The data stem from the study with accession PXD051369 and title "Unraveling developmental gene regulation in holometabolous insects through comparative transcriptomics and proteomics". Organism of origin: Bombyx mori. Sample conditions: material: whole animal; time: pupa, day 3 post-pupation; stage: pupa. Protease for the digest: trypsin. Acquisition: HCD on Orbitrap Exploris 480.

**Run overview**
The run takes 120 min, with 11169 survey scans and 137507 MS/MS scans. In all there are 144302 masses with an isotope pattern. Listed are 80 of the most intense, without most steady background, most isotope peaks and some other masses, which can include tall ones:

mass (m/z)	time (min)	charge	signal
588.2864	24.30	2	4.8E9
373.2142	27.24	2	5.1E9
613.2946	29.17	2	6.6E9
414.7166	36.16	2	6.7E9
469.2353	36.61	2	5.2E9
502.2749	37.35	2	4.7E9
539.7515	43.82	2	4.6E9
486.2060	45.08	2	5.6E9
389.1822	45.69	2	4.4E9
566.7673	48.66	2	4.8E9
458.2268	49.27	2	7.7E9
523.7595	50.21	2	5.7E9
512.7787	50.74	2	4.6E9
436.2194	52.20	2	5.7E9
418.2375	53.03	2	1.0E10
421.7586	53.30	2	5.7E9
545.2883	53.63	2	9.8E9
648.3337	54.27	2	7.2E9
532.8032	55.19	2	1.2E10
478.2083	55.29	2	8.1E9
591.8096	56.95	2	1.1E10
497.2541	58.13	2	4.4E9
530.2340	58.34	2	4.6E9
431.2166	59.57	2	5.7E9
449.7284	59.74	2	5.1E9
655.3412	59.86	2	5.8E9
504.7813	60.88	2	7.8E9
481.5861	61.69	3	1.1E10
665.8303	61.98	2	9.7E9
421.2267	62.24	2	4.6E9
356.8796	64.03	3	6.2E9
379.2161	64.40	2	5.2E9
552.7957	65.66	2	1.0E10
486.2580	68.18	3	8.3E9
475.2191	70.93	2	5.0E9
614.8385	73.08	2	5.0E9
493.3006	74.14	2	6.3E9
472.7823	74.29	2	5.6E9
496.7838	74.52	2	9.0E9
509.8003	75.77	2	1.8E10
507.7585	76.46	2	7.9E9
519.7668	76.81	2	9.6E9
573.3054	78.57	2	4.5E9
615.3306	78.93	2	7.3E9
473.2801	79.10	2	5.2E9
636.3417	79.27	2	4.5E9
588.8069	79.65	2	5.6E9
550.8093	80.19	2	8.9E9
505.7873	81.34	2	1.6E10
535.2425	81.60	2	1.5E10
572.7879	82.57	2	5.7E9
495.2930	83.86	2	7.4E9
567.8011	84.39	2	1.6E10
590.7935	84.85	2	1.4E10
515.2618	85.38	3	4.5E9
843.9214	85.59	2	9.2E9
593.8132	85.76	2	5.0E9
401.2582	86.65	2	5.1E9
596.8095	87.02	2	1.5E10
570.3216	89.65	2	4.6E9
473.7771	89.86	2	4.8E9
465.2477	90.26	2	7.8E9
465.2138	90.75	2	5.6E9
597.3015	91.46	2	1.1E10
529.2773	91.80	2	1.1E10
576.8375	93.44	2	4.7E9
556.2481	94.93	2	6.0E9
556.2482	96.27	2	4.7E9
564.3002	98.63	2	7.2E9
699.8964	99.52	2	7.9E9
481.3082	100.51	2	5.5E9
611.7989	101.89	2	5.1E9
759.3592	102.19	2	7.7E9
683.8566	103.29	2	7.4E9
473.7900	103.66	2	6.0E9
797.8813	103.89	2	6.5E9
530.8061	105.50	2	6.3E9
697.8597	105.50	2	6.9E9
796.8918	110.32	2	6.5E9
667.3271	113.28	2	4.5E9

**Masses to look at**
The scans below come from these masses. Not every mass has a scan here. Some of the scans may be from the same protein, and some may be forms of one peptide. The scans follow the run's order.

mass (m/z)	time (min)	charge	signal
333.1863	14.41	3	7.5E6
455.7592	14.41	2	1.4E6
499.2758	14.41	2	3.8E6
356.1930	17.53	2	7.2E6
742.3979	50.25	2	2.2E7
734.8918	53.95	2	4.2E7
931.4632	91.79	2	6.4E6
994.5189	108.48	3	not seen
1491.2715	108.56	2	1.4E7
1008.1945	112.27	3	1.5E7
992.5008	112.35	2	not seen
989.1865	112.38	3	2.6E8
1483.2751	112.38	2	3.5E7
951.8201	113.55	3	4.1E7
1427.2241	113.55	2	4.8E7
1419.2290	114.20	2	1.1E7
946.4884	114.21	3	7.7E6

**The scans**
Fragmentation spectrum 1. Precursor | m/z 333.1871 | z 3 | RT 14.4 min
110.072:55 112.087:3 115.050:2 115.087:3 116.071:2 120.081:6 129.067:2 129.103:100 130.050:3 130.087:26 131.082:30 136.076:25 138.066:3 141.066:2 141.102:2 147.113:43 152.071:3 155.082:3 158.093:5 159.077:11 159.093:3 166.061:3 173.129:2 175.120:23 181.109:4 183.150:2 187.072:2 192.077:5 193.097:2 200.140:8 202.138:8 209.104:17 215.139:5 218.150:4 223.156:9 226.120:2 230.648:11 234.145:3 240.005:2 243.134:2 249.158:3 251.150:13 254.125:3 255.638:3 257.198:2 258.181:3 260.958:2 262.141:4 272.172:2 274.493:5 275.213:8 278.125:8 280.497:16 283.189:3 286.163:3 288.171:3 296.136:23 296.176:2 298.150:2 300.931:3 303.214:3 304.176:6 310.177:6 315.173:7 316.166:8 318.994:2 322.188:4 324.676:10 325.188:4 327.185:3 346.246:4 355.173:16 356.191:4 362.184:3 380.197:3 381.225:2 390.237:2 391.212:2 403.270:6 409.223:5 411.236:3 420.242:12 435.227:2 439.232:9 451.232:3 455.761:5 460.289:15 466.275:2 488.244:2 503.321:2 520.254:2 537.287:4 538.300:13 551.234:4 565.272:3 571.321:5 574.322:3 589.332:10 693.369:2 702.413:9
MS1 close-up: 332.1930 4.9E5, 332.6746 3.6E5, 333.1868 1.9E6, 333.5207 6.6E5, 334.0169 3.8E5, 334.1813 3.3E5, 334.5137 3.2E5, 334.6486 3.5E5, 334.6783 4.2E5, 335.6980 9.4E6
Top candidate: SAHLEGGAKK
Match probability: 99%
Identified fragments:
110.072,imm(H)
115.050,internal GG
129.067,internal GA
129.103,y1-H2O
130.087,y1-NH3
131.082,a2
141.066,b2-H2O
147.113,y1
159.077,b2
181.109,internal AH-CO
187.072,internal EG
200.140,internal AK
202.138,y4 2+
209.104,internal AH
215.139,internal LE-CO
223.156,internal HL-CO
230.648,y5 2+
243.134,internal LE
251.150,internal HL
257.198,y2-H2O
258.181,y2-NH3
278.125,b3-H2O
280.497,y8 3+
286.163,y6-H2O 2+
296.136,b3
304.176,y9 3+
322.188,internal AHL
327.185,p-H2O 3+
346.246,y3
362.184,internal HLE-H2O
380.197,internal HLE
381.225,a4
391.212,b4-H2O
403.270,y4
409.223,b4
411.236,y8-H2O 2+
420.242,y8 2+
451.232,internal AHLE
455.761,y9 2+
460.289,y5
520.254,b5-H2O
571.321,y6-H2O
589.332,y6
702.413,y7

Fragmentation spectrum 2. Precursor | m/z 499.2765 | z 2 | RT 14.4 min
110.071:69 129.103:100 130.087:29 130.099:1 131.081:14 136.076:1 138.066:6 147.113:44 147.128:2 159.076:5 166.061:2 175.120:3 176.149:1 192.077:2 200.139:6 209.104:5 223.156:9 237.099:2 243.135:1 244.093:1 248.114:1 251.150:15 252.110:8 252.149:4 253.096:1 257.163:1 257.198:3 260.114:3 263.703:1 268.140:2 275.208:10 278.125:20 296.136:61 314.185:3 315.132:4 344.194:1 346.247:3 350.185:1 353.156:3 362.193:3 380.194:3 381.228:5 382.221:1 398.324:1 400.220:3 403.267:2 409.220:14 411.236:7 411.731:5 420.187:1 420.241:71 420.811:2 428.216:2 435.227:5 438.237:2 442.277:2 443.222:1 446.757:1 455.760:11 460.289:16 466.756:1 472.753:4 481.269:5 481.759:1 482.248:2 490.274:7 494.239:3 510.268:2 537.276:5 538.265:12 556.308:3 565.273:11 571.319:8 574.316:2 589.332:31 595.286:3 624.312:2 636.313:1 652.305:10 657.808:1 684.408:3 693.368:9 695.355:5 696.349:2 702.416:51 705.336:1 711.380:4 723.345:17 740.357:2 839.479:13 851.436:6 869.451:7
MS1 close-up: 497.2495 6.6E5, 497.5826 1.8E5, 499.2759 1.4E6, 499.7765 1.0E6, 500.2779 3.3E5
Same neutral mass as scan 1, at another charge and at about the same time. The peaks in common include scan 1's y1, y3, y4, y5, y6, y7, y8 2+ and y9 2+.
Top candidate: SAHLEGGAKK
Match probability: 99%
Identified fragments:
110.071,imm(H)
129.103,y1-H2O
130.087,y1-NH3
131.081,a2
147.113,y1
159.076,b2
200.139,internal AK
209.104,internal AH
223.156,internal HL-CO
243.135,internal LE
244.093,internal EGG
251.150,internal HL
257.163,internal GAK
257.198,y2-H2O
268.140,a3
275.208,y2
278.125,b3-H2O
296.136,b3
314.185,internal GGAK
315.132,internal EGGA
346.247,y3
380.194,internal HLE
381.228,a4
403.267,y4
409.220,b4
411.236,y8-H2O 2+
411.731,y8-NH3 2+
420.241,y8 2+
446.757,y9-H2O 2+
455.760,y9 2+
460.289,y5
490.274,p-H2O 2+
510.268,a5
538.265,b5
571.319,y6-H2O
589.332,y6
595.286,b6
624.312,a7
652.305,b7
684.408,y7-H2O
702.416,y7
705.336,b8-H2O
723.345,b8
839.479,y8
851.436,b9

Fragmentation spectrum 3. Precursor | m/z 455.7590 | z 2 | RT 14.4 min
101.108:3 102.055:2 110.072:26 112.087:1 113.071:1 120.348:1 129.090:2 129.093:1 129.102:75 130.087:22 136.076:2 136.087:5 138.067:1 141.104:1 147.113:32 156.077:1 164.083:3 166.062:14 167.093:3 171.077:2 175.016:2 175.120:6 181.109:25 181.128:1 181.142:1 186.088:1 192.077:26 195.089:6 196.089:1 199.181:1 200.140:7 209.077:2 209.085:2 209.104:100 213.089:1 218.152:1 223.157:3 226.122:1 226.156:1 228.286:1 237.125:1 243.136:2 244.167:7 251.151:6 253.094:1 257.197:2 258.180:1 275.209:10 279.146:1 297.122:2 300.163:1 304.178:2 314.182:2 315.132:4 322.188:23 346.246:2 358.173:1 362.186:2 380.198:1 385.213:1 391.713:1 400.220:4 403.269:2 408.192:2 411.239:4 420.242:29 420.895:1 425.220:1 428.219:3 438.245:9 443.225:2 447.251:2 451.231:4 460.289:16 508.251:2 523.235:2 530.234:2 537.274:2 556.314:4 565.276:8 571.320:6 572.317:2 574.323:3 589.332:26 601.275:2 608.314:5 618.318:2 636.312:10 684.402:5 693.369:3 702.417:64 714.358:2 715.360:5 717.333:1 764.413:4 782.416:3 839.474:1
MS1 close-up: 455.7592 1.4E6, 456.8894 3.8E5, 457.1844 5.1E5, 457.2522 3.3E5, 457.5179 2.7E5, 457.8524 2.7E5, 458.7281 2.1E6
Compared with scan 2, the neutral mass is about 87.03 Da lighter. The two peak together, so the shorter may have broken off the longer in the ion source. Shared peaks include scan 2's y2, y3, y4, y5, y6, y7, y8 and y8 2+. Shifted by that mass: scan 2's b3 to 209.104 (b2 here), b4 to 322.188 (b3 here), b5 to 451.231 (b4 here), b6 to 508.251 (b5 here), b7 to 565.276 (b6 here).
Top candidate: AHLEGGAKK
Match probability: 99%
Identified fragments:
101.108,imm(K)
102.055,imm(E)
110.072,imm(H)
129.102,y1-H2O
130.087,y1-NH3
147.113,y1
181.109,a2
186.088,internal GGA
200.140,internal AK
209.104,b2
223.157,internal HL-CO
226.122,b4 2+
243.136,internal LE
251.151,internal HL
257.197,y2-H2O
258.180,y2-NH3
275.209,y2
304.178,b3-H2O
314.182,internal GGAK
315.132,internal EGGA
322.188,b3
346.246,y3
403.269,y4
411.239,y8-H2O 2+
420.242,y8 2+
447.251,p-NH3 2+
451.231,b4
460.289,y5
508.251,b5
565.276,b6
571.320,y6-H2O
589.332,y6
608.314,a7
636.312,b7
684.402,y7-H2O
702.417,y7
764.413,b8
839.474,y8

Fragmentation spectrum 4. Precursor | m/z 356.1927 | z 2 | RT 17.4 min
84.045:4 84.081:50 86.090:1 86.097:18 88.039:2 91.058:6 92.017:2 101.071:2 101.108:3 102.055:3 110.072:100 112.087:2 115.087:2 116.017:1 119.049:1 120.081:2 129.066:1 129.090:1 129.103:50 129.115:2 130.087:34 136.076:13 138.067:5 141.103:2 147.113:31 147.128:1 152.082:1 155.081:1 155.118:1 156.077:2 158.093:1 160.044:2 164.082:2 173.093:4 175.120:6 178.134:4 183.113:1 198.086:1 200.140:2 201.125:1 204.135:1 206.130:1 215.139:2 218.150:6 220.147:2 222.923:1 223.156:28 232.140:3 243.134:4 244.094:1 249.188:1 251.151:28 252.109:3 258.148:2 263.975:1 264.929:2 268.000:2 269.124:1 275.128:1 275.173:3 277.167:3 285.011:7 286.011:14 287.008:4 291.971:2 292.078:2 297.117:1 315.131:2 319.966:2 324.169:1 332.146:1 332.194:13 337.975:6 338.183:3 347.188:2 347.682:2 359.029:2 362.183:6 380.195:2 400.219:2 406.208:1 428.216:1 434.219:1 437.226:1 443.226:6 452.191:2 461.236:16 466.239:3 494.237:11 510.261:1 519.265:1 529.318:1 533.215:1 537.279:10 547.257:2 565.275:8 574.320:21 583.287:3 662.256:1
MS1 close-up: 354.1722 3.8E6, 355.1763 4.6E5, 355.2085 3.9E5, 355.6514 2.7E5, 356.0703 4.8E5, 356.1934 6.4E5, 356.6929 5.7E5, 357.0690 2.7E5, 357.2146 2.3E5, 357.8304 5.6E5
Top candidate: HLEGGAK
Match probability: 99%
Identified fragments:
84.045,imm(E-H2O)
84.081,imm(K-NH3)
86.097,imm(L/I)
101.071,internal GA-CO
101.108,imm(K)
102.055,imm(E)
110.072,imm(H)
129.066,internal GA
129.103,y1-H2O
130.087,y1-NH3
147.113,y1
200.140,y2-H2O
201.125,y2-NH3
215.139,internal LE-CO
218.150,y2
223.156,a2
243.134,internal LE
244.094,internal EGG
251.151,b2
258.148,y3-NH3
275.173,y3
315.131,internal EGGA
332.194,y4
347.188,p-H2O 2+
347.682,p-NH3 2+
362.183,b3-H2O
380.195,b3
443.226,y5-H2O
461.236,y5
466.239,a5
494.237,b5
537.279,a6
565.275,b6
574.320,y6

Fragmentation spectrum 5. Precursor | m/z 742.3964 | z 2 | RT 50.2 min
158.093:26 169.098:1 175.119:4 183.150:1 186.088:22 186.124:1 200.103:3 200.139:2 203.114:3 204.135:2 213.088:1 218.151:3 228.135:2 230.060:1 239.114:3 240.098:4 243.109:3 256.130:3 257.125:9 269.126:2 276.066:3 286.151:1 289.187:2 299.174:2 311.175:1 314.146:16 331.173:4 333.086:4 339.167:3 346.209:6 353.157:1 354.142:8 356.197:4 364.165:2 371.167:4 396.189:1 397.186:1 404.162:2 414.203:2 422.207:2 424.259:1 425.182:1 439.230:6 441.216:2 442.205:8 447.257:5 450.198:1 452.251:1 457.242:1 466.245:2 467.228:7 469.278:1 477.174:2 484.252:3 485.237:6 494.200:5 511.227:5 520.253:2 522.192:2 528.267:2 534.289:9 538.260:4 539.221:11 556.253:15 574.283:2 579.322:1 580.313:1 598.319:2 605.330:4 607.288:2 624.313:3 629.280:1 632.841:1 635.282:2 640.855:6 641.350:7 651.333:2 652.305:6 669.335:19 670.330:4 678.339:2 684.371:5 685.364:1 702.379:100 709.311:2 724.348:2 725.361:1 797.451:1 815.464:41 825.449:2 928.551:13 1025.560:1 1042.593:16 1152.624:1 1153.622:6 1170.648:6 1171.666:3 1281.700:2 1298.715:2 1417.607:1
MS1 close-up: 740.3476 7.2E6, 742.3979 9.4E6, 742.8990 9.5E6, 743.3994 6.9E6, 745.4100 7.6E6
Top candidate: [Carbamidomethyl]-GAQQNIIPASTGAAK
Match probability: 70%
Other candidates: none of these (prob. 30%)
Identified fragments:
158.093,a2
169.098,internal PA
186.088,b2
200.103,internal AQ
200.139,y2-H2O
218.151,y2
228.135,internal NI
243.109,internal QN
256.130,internal PAS
257.125,internal QQ
286.151,a3
289.187,y3
314.146,b3
346.209,y4
371.167,internal QQN
425.182,b4-NH3
442.205,b4
447.257,y5
469.278,internal QNII
484.252,internal QQNI
485.237,internal PASTGA
534.289,y6
539.221,b5-NH3
556.253,b5
605.330,y7
640.855,y13-H2O 2+
641.350,y13-NH3 2+
652.305,b6-NH3
669.335,b6
684.371,y8-H2O
702.379,y8
797.451,y9-H2O
815.464,y9
928.551,y10
1025.560,y11-NH3
1042.593,y11
1153.622,y12-NH3
1170.648,y12
1298.715,y13

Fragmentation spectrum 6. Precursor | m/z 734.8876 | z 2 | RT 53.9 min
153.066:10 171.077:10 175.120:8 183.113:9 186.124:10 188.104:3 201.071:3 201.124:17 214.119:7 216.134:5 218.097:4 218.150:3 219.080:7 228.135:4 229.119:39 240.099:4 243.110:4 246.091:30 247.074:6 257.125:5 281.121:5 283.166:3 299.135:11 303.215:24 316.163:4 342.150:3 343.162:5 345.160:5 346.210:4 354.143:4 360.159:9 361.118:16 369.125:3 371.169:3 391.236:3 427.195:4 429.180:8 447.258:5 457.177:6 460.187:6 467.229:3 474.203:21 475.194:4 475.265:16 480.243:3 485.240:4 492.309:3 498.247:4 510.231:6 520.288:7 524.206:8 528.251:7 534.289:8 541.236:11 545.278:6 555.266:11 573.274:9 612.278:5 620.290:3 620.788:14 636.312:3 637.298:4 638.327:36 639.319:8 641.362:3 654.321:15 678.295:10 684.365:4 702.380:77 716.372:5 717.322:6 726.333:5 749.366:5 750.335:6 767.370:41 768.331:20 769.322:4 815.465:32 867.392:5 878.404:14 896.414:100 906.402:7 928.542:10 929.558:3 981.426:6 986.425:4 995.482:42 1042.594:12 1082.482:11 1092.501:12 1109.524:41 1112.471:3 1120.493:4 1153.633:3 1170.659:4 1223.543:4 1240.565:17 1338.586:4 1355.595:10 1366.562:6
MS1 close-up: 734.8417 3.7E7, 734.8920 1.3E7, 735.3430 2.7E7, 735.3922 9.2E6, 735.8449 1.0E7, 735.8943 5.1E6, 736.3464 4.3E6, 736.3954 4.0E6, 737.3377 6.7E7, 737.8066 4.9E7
Top candidate: [Acetyl]-GAQQNIIPASTGAAK
Match probability: 80%
Other candidates: none of these (prob. 20%)
Identified fragments:
153.066,b2-H2O
171.077,b2
201.124,y2-NH3
218.150,y2
299.135,b3
346.210,y4
371.169,internal QQN
427.195,b4
447.258,y5
485.240,internal PASTGA
524.206,b5-NH3
534.289,y6
541.236,b5
636.312,b6-H2O
637.298,b6-NH3
654.321,b6
684.365,y8-H2O
702.380,y8
815.465,y9
928.542,y10
1042.594,y11
1153.633,y12-NH3
1170.659,y12

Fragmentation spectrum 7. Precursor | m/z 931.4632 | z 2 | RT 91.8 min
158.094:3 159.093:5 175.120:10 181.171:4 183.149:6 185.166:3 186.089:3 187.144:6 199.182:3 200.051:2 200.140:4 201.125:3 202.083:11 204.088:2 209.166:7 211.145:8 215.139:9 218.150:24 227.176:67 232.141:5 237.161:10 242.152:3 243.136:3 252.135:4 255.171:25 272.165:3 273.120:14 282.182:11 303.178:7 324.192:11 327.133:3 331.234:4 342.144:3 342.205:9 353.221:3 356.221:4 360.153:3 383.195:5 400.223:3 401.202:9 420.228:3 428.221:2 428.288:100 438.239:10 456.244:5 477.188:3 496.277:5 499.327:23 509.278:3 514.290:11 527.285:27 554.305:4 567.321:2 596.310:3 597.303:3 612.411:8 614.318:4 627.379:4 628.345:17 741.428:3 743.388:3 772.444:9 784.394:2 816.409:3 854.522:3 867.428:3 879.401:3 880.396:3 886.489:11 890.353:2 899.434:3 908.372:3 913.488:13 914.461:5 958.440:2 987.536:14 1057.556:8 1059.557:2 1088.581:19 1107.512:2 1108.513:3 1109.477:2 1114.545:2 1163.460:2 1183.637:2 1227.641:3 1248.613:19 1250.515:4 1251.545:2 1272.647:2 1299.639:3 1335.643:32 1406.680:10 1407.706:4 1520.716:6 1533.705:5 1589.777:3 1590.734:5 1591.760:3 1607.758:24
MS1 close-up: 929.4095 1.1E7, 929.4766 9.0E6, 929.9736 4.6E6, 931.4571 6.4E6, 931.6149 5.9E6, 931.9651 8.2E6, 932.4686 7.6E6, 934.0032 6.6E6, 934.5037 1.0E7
Top candidate: [Acetyl]-VISNASC[Carbamidomethyl]TTNC[Carbamidomethyl]LAPLAK
Match probability: 75%
Other candidates: none of these (prob. 25%)
Identified fragments:
158.094,internal NA-CO
183.149,internal PL-CO
186.089,internal NA
200.140,y2-H2O
201.125,y2-NH3
202.083,internal SN
211.145,internal PL
218.150,y2
227.176,a2
237.161,b2-H2O
255.171,b2
273.120,internal SNA
282.182,internal LAP
324.192,b3-H2O
331.234,y3
342.205,b3
353.221,internal APLA
360.153,internal SNAS
428.288,y4
438.239,b4-H2O
456.244,b4
499.327,y5
509.278,b5-H2O
527.285,b5
596.310,b6-H2O
612.411,y6
614.318,b6
772.444,y7
886.489,y8
958.440,b9-H2O
987.536,y9
1088.581,y10
1248.613,y11
1250.515,b11
1335.643,y12
1406.680,y13
1520.716,y14
1590.734,y15-NH3
1607.758,y15

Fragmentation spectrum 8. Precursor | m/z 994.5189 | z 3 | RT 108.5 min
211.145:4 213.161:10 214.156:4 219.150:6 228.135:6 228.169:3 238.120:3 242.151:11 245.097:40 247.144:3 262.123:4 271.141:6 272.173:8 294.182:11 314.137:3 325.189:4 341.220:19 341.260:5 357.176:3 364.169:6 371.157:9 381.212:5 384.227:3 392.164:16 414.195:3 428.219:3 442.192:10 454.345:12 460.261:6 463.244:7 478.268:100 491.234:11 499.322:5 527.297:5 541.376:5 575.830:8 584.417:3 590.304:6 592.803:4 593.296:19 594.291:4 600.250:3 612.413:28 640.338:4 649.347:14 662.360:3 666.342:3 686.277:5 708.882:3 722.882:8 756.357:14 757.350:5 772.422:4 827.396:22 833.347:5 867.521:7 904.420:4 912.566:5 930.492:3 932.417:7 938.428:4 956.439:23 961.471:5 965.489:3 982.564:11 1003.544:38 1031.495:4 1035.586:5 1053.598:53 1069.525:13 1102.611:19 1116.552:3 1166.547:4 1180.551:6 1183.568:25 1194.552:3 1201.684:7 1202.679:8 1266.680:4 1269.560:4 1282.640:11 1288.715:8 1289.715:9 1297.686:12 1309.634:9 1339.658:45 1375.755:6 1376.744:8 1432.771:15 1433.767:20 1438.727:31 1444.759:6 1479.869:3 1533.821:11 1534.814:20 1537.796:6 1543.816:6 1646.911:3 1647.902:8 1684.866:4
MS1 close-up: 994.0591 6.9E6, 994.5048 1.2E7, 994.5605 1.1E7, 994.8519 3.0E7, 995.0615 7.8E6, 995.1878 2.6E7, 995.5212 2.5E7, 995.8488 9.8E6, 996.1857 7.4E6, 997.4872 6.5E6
Top candidate: KVIISAPSADAPM[Oxidation]FVVGVNLEAYDPSFK
Match probability: 99%
Identified fragments:
211.145,b2-NH3
213.161,internal VI
219.150,internal FV-CO
228.135,internal NL
228.169,b2
245.097,internal PM[Oxidation]
247.144,internal FV
271.141,internal GVN
294.182,y2
341.260,b3
357.176,internal NLE
371.157,internal PSAD
381.212,y3
384.227,internal GVNL
392.164,internal PM[Oxidation]F
442.192,internal PSADA
454.345,b4
460.261,y4-H2O
478.268,y4
491.234,internal PM[Oxidation]FV
527.297,b11 2+
541.376,b5
575.830,b12 2+
584.417,a6
590.304,internal PM[Oxidation]FVV
593.296,y5
612.413,b6
640.338,b13-H2O 2+
649.347,b13 2+
722.882,b14 2+
756.357,y6
772.422,b15 2+
827.396,y7
938.428,y8-H2O
956.439,y8
982.564,b10
1035.586,b11-H2O
1053.598,b11
1069.525,y9
1166.547,y10-NH3
1183.568,y10
1282.640,y11
1297.686,b13
1339.658,y12
1438.727,y13
1444.759,b14
1537.796,y14
1543.816,b15
1684.866,y15

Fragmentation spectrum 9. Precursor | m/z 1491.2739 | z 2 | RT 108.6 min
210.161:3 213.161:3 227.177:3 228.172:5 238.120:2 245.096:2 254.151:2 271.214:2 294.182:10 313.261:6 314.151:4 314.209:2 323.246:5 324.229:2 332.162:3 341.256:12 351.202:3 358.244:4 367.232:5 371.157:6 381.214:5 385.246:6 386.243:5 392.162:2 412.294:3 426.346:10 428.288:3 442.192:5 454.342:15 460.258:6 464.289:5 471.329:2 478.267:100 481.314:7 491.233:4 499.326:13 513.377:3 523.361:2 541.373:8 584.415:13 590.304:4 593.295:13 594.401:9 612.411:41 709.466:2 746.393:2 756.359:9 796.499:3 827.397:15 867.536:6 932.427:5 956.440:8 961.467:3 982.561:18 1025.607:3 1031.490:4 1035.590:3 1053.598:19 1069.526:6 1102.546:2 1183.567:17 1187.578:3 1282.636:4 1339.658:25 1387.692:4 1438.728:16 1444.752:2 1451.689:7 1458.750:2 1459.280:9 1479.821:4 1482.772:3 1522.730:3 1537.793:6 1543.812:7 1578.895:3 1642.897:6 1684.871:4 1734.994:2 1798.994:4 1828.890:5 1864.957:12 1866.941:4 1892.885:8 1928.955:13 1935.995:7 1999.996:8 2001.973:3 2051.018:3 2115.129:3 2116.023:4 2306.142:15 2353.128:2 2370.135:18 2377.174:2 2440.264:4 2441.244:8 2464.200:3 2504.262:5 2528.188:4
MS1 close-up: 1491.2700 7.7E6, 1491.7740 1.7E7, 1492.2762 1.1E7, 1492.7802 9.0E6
Same neutral mass as scan 8, in a different charge state and at about the same time. Recurring here: scan 8's y8, y9, y10, y11, y12, y13, y14 and y15.
Top candidate: KVIISAPSADAPM[Oxidation]FVVGVNLEAYDPSFK
Match probability: 99%
Identified fragments:
210.161,b2-H2O
213.161,internal VI
227.177,internal II
228.172,b2
245.096,internal PM[Oxidation]
294.182,y2
313.261,a3
314.151,internal PSF-H2O
314.209,internal IIS
323.246,b3-H2O
324.229,b3-NH3
332.162,internal PSF
341.256,b3
371.157,internal PSAD
381.214,y3
385.246,internal IISA
392.162,internal PM[Oxidation]F
426.346,a4
442.192,internal PSADA
454.342,b4
460.258,y4-H2O
478.267,y4
491.233,internal PM[Oxidation]FV
513.377,a5
523.361,b5-H2O
541.373,b5
584.415,a6
590.304,internal PM[Oxidation]FVV
593.295,y5
594.401,b6-H2O
612.411,b6
709.466,b7
756.359,y6
796.499,b8
827.397,y7
867.536,b9
956.440,y8
982.561,b10
1025.607,a11
1035.590,b11-H2O
1053.598,b11
1069.526,y9
1183.567,y10
1282.636,y11
1339.658,y12
1438.728,y13
1444.752,b14
1459.280,p-CH4SO 2+
1479.821,b15-CH4SO
1482.772,p-NH3 2+
1537.793,y14
1543.812,b15
1578.895,b16-CH4SO
1642.897,b16
1684.871,y15
1734.994,b18-CH4SO
1798.994,b18
1864.957,y17-CH4SO
1928.955,y17
1935.995,y18-CH4SO
1999.996,y18
2051.018,y19-CH4SO
2306.142,y22-CH4SO
2353.128,y22-NH3
2370.135,y22
2377.174,y23-CH4SO
2464.200,y24-CH4SO
2504.262,b24

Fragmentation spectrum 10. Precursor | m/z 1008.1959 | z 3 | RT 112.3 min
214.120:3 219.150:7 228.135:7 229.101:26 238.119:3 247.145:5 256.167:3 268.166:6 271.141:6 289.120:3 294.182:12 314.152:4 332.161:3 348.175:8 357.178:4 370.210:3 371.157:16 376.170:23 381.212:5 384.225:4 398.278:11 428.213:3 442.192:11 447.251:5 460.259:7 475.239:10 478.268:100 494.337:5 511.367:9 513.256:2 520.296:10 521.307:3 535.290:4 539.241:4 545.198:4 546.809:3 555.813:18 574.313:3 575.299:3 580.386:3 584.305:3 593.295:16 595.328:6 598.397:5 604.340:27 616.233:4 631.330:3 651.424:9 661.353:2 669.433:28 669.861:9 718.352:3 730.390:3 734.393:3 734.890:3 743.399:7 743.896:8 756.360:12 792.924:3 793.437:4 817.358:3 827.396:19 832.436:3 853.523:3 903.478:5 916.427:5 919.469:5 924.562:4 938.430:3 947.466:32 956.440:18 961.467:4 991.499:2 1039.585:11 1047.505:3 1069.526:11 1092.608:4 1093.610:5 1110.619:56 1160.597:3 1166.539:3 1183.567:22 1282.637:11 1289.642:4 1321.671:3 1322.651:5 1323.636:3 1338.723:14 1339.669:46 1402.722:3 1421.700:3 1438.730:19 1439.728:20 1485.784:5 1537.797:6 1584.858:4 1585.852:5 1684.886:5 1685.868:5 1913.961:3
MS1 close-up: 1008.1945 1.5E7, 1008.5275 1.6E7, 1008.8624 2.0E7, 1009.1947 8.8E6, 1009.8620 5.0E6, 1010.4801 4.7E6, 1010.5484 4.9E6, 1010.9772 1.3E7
Top candidate: K[Carbamidomethyl]VIISAPSADAPMFVVGVNLEAYDPSFK
Match probability: 45%
Other candidates: [Carbamidomethyl]-KVIISAPSADAPMFVVGVNLEAYDPSFK (prob. 25%); none of these (prob. 30%)
Too few site-determining ions to place the modification firmly.
Identified fragments (first sequence):
214.120,internal VN
219.150,internal FV-CO
228.135,internal NL
229.101,internal PM
247.145,internal FV
256.167,internal VVG
268.166,b2-NH3
271.141,internal GVN
294.182,y2
314.152,internal PSF-H2O
332.161,internal PSF
357.178,internal NLE
370.210,internal VGVN
371.157,internal PSAD
376.170,internal PMF
381.212,y3
384.225,internal GVNL
398.278,b3
428.213,internal NLEA
442.192,internal PSADA
460.259,y4-H2O
475.239,internal PMFV
478.268,y4
494.337,b4-NH3
511.367,b4
520.296,b10 2+
546.809,b11-H2O 2+
555.813,b11 2+
580.386,b5-H2O
593.295,y5
598.397,b5
604.340,b12 2+
631.330,internal PMFVVG
651.424,b6-H2O
661.353,b13-NH3 2+
669.433,b6
669.861,b13 2+
734.393,b14-H2O 2+
734.890,b14-H2O 2+ iso1
743.399,b14 2+
743.896,b14 2+ iso1
756.360,y6
792.924,b15 2+
827.396,y7
853.523,b8
924.562,b9
938.430,y8-H2O
956.440,y8
1039.585,b10
1069.526,y9
1092.608,b11-H2O
1093.610,b11-H2O iso1
1110.619,b11
1166.539,y10-NH3
1183.567,y10
1282.637,y11
1338.723,b13
1339.669,y12
1421.700,y13-NH3
1438.730,y13
1439.728,y13 iso1
1485.784,b14
1537.797,y14
1584.858,b15
1585.852,b15 iso1

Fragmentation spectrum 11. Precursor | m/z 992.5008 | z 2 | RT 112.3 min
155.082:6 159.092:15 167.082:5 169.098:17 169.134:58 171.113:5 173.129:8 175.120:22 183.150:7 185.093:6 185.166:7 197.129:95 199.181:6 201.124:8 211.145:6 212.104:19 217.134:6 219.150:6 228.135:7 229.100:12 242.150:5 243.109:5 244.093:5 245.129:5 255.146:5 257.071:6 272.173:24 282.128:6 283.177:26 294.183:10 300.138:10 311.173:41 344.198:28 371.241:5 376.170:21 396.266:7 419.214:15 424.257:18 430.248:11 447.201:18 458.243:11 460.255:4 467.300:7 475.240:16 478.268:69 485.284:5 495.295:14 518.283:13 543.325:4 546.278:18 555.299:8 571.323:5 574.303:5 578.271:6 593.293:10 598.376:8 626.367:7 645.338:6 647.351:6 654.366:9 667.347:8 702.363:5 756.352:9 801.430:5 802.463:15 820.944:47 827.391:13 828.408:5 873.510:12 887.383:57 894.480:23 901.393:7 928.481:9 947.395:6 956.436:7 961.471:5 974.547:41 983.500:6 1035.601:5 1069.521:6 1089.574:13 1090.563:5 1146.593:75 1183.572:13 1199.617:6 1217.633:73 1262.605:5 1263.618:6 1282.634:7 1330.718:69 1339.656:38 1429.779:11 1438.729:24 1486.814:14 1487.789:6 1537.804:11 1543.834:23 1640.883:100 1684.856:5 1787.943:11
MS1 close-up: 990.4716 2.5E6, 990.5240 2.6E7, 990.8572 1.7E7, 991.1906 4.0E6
Relative to scan 9, the neutral mass is about 997.55 Da lighter. Recurring here: that scan's y8, y9, y10, y11, y12, y13, y14 and y15. Moved by the same mass: that scan's b14 to 447.201 (b4 here), b15 to 546.278 (b5 here), b16 to 645.338 (b6 here), b18 to 801.430 (b8 here).
Top candidate: APMFVVGVNLEAYDPSFK
Match probability: 99%
Identified fragments:
169.098,b2
282.128,b3-H2O
294.183,y2
300.138,b3
419.214,a4
447.201,b4
460.255,y4-H2O
478.268,y4
518.283,a5
546.278,b5
593.293,y5
645.338,b6
702.363,b7
756.352,y6
801.430,b8
827.391,y7
956.436,y8
983.500,p-H2O 2+
1069.521,y9
1183.572,y10
1282.634,y11
1339.656,y12
1438.729,y13
1537.804,y14
1684.856,y15

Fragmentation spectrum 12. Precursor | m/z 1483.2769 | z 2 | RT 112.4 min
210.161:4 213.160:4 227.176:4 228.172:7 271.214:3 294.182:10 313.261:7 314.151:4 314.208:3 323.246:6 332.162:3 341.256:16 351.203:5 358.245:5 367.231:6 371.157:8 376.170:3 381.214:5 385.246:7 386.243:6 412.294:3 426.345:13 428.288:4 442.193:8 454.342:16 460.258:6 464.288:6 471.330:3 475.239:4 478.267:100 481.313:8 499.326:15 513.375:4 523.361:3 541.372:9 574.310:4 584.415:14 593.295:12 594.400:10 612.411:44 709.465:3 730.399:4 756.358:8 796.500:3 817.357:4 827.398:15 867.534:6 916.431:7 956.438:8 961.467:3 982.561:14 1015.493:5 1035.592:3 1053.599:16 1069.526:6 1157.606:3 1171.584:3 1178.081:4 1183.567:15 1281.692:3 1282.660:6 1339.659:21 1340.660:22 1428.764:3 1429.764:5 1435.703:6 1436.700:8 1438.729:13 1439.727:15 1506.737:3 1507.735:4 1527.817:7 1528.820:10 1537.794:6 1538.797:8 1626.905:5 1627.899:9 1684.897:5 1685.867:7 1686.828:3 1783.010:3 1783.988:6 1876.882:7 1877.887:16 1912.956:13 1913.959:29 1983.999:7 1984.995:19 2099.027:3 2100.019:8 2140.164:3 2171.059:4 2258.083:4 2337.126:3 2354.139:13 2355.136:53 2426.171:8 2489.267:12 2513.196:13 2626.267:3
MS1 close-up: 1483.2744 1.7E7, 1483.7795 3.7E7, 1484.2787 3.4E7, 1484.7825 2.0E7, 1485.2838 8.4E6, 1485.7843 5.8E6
Compared with scan 9, this peptide measures about 15.99 Da lighter. Shared peaks include that scan's y6, y7, y8, y9, y10, y12, y13 and y14. Moved by the same mass: that scan's b14 to 1428.764, b15 to 1527.817, b16 to 1626.905, y17 to 1912.956, y18 to 1983.999.
Top candidate: KVIISAPSADAPMFVVGVNLEAYDPSFK
Match probability: 98%
Identified fragments:
210.161,b2-H2O
213.160,internal VI
227.176,internal II
228.172,b2
294.182,y2
313.261,a3
314.151,internal PSF-H2O
314.208,internal IIS
323.246,b3-H2O
332.162,internal PSF
341.256,b3
371.157,internal PSAD
376.170,internal PMF
381.214,y3
385.246,internal IISA
426.345,a4
442.193,internal PSADA
454.342,b4
460.258,y4-H2O
475.239,internal PMFV
478.267,y4
513.375,a5
523.361,b5-H2O
541.372,b5
574.310,internal PMFVV
584.415,a6
593.295,y5
594.400,b6-H2O
612.411,b6
709.465,b7
756.358,y6
796.500,b8
827.398,y7
867.534,b9
956.438,y8
982.561,b10
1035.592,b11-H2O
1053.599,b11
1069.526,y9
1183.567,y10
1281.692,b13
1339.659,y12
1340.660,y12 iso1
1428.764,b14
1429.764,b14 iso1
1438.729,y13
1439.727,y13 iso1
1527.817,b15
1528.820,b15 iso1
1537.794,y14
1538.797,y14 iso1
1626.905,b16
1627.899,b16 iso1
1912.956,y17
1983.999,y18
2099.027,y19
2337.126,y22-NH3
2354.139,y22

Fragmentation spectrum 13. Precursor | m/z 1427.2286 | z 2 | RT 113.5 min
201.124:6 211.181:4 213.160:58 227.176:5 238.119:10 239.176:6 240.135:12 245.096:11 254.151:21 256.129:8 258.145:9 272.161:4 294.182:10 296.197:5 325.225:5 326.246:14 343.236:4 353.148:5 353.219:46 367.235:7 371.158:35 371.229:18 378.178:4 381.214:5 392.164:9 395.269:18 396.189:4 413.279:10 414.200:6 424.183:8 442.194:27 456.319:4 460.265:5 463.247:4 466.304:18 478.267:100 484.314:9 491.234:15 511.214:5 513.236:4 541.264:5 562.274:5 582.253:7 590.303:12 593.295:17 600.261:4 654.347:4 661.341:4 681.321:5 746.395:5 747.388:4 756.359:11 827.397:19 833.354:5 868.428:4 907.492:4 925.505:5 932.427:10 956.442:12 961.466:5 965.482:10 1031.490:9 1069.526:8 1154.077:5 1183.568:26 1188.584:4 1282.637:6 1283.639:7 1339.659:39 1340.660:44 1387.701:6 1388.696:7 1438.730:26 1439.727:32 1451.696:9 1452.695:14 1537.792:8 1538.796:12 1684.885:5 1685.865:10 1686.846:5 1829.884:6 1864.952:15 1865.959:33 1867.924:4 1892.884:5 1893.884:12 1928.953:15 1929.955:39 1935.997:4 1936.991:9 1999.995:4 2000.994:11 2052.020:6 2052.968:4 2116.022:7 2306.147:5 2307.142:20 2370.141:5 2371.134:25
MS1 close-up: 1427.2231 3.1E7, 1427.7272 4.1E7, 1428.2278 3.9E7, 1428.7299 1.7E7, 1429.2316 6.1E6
Relative to scan 9, the neutral mass is about 128.09 Da lighter. The peaks in common include scan 9's y10, y11, y12, y13, y14, y17, y18 and y22. Shifted by that mass: scan 9's b3 to 213.160 (b2 here), b4 to 326.246 (b3 here), b5 to 413.279 (b4 here), b6 to 484.314 (b5 here), b11 to 925.505 (b10 here).
Top candidate: VIISAPSADAPM[Oxidation]FVVGVNLEAYDPSFK
Match probability: 99%
Identified fragments:
213.160,b2
238.119,internal SAP-H2O
254.151,internal ISA-H2O
256.129,internal SAP
272.161,internal ISA
294.182,y2
326.246,b3
371.158,internal PSAD
381.214,y3
392.164,internal PM[Oxidation]F
395.269,b4-H2O
413.279,b4
442.194,internal PSADA
456.319,a5
466.304,b5-H2O
478.267,y4
484.314,b5
491.234,internal PM[Oxidation]FV
590.303,internal PM[Oxidation]FVV
593.295,y5
756.359,y6
827.397,y7
907.492,b10-H2O
925.505,b10
956.442,y8
1069.526,y9
1183.568,y10
1282.637,y11
1283.639,y11 iso1
1339.659,y12
1340.660,y12 iso1
1438.730,y13
1439.727,y13 iso1
1537.792,y14
1538.796,y14 iso1
1864.952,y17-CH4SO
1928.953,y17
1935.997,y18-CH4SO
1936.991,y18-CH4SO iso1
1999.995,y18
2306.147,y22-CH4SO
2370.141,y22

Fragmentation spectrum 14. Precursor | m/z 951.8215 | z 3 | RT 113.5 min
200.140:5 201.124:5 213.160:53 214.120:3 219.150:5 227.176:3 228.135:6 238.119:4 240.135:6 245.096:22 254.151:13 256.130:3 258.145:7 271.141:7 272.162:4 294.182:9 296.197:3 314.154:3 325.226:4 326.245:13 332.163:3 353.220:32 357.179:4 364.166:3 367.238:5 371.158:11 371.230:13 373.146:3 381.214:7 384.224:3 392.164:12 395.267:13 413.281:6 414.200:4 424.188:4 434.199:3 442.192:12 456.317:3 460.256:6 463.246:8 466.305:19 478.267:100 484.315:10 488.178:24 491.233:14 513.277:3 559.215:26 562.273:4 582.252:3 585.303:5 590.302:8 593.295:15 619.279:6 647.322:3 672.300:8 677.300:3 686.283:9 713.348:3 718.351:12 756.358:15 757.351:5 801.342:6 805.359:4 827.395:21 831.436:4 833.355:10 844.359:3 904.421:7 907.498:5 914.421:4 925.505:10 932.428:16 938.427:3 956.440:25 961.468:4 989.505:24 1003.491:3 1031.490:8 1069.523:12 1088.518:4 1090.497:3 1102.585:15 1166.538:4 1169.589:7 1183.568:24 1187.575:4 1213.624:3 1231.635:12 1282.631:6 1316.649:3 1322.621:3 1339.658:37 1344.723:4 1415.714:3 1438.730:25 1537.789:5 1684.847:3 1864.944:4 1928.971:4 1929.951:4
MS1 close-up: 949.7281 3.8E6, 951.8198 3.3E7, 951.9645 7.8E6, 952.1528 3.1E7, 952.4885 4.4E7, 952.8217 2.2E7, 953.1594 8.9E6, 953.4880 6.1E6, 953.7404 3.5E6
Same neutral mass as scan 13, at another charge and at about the same time. Recurring here: that scan's y7, y8, y9, y10, y11, y12, y13 and y14.
Top candidate: VIISAPSADAPM[Oxidation]FVVGVNLEAYDPSFK
Match probability: 99%
Identified fragments:
200.140,internal NL-CO
201.124,internal IS
213.160,b2
214.120,internal VN
227.176,internal II
228.135,internal NL
238.119,internal SAP-H2O
245.096,internal PM[Oxidation]
254.151,internal ISA-H2O
256.130,internal SAP
271.141,internal GVN
272.162,internal ISA
294.182,y2
326.245,b3
332.163,internal PSF
357.179,internal NLE
371.158,internal PSAD
381.214,y3
384.224,internal GVNL
392.164,internal PM[Oxidation]F
395.267,b4-H2O
413.281,b4
414.200,y7 2+
442.192,internal PSADA
456.317,a5
460.256,y4-H2O
466.305,b5-H2O
478.267,y4
484.315,b5
491.233,internal PM[Oxidation]FV
590.302,internal PM[Oxidation]FVV
593.295,y5
647.322,internal PM[Oxidation]FVVG
756.358,y6
827.395,y7
907.498,b10-H2O
925.505,b10
938.427,y8-H2O
956.440,y8
1069.523,y9
1166.538,y10-NH3
1169.589,b12
1183.568,y10
1282.631,y11
1316.649,b13
1322.621,y12-NH3
1339.658,y12
1438.730,y13
1537.789,y14
1864.944,y17-CH4SO

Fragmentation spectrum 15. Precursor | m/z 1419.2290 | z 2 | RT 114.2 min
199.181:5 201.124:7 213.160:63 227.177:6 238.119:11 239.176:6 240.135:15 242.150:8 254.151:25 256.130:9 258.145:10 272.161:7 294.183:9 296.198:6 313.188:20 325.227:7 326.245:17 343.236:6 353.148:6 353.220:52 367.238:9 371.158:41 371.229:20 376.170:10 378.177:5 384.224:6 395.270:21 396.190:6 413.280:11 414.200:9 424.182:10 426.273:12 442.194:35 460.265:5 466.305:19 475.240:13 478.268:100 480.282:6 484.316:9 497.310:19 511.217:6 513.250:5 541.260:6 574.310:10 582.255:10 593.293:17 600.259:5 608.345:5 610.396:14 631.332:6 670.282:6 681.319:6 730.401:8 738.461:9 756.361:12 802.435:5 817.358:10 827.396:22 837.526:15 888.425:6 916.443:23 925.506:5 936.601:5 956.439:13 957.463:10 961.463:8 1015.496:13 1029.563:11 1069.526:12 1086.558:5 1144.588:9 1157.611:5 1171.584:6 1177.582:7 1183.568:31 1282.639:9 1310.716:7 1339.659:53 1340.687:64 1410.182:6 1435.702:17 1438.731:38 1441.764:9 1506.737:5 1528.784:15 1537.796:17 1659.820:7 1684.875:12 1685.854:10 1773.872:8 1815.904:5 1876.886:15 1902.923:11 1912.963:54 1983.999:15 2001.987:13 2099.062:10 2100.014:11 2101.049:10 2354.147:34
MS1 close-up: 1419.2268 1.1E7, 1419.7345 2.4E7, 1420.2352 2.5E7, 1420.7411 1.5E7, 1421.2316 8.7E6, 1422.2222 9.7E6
Compared with scan 13, this peptide measures about 16.00 Da lighter. The peaks in common include that scan's y7, y8, y9, y10, y11, y12, y13 and y14. Moved by the same mass: that scan's y17 to 1912.963, y18 to 1983.999, y22 to 2354.147.
Top candidate: VIISAPSADAPMFVVGVNLEAYDPSFK
Match probability: 99%
Identified fragments:
199.181,internal II-CO
201.124,internal IS
213.160,b2
227.177,internal II
238.119,internal SAP-H2O
254.151,internal ISA-H2O
256.130,internal SAP
272.161,internal ISA
294.183,y2
326.245,b3
371.158,internal PSAD
376.170,internal PMF
384.224,internal GVNL
395.270,b4-H2O
413.280,b4
442.194,internal PSADA
466.305,b5-H2O
475.240,internal PMFV
478.268,y4
484.316,b5
574.310,internal PMFVV
593.293,y5
631.332,internal PMFVVG
756.361,y6
827.396,y7
925.506,b10
956.439,y8
1069.526,y9
1177.582,y22 2+
1183.568,y10
1282.639,y11
1339.659,y12
1438.731,y13
1537.796,y14
1684.875,y15
1815.904,y16
1912.963,y17
1983.999,y18
2354.147,y22

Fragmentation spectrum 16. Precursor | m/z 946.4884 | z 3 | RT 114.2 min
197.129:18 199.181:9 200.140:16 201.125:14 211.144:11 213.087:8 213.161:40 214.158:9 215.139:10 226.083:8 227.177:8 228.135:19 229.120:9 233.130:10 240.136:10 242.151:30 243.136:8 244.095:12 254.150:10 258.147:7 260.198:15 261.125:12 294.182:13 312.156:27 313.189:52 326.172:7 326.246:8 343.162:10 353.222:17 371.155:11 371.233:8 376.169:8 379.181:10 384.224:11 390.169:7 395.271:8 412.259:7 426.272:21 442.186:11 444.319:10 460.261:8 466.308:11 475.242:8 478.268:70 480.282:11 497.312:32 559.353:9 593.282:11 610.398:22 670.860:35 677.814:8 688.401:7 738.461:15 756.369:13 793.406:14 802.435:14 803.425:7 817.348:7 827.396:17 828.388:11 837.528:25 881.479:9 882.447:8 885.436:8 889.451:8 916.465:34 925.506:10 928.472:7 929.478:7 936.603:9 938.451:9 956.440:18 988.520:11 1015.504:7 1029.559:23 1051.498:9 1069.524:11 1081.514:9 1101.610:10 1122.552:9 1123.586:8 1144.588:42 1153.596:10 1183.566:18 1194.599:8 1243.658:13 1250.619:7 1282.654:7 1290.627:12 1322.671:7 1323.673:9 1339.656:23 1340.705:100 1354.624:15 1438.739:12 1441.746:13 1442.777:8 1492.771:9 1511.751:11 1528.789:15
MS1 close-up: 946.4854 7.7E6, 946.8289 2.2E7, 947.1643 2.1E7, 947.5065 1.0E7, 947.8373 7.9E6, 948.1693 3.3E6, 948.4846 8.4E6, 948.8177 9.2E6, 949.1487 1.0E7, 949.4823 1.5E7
Same neutral mass as scan 15, in a different charge state and at about the same time. Shared peaks include scan 15's y2, y4, y7, y8, y9, y10, y12 and y13.
Top candidate: VIISAPSADAPMFVVGVNLEAYDPSFK
Match probability: 99%
Identified fragments:
213.161,b2
294.182,y2
326.246,b3
343.162,internal SAPS
371.155,internal PSAD
376.169,internal PMF
384.224,internal GVNL
395.271,b4-H2O
460.261,y4-H2O
466.308,b5-H2O
475.242,internal PMFV
478.268,y4
827.396,y7
925.506,b10
956.440,y8
1069.524,y9
1153.596,b12
1183.566,y10
1339.656,y12
1438.739,y13

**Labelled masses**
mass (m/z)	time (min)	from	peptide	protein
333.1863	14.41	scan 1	SAHLEGGAKK	BmGAPDH
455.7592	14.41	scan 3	AHLEGGAKK	BmGAPDH
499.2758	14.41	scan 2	SAHLEGGAKK	BmGAPDH
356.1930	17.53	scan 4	HLEGGAK	BmGAPDH
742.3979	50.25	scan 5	[Carbamidomethyl]-GAQQNIIPASTGAAK (uncertain)	BmGAPDH, if the peptide is right
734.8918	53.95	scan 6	[Acetyl]-GAQQNIIPASTGAAK (uncertain)	BmGAPDH, if the peptide is right
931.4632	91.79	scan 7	[Acetyl]-VISNASC[Carbamidomethyl]TTNC[Carbamidomethyl]LAPLAK (uncertain)	BmGAPDH, if the peptide is right
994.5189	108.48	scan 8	KVIISAPSADAPM[Oxidation]FVVGVNLEAYDPSFK	BmGAPDH
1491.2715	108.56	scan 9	KVIISAPSADAPM[Oxidation]FVVGVNLEAYDPSFK	BmGAPDH
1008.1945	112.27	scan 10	K[Carbamidomethyl]VIISAPSADAPMFVVGVNLEAYDPSFK (only a guess)	BmGAPDH, if the peptide is right
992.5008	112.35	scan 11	APMFVVGVNLEAYDPSFK	BmGAPDH
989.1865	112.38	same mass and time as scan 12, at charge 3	KVIISAPSADAPMFVVGVNLEAYDPSFK	BmGAPDH
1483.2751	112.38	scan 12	KVIISAPSADAPMFVVGVNLEAYDPSFK	BmGAPDH
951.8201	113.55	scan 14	VIISAPSADAPM[Oxidation]FVVGVNLEAYDPSFK	BmGAPDH
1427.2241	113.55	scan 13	VIISAPSADAPM[Oxidation]FVVGVNLEAYDPSFK	BmGAPDH
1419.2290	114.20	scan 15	VIISAPSADAPMFVVGVNLEAYDPSFK	BmGAPDH
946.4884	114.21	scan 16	VIISAPSADAPMFVVGVNLEAYDPSFK	BmGAPDH

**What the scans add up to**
- Scans 1, 2, 3, 4, 8, 9, 11, 12, 13, 14, 15 and 16: 6 peptides of Glyceraldehyde-3-phosphate dehydrogenase (BmGAPDH, Q1EPM0). These scans cover residues 106-142 of its 332 residues. Scans 5, 6, 7 and 10 may belong here too.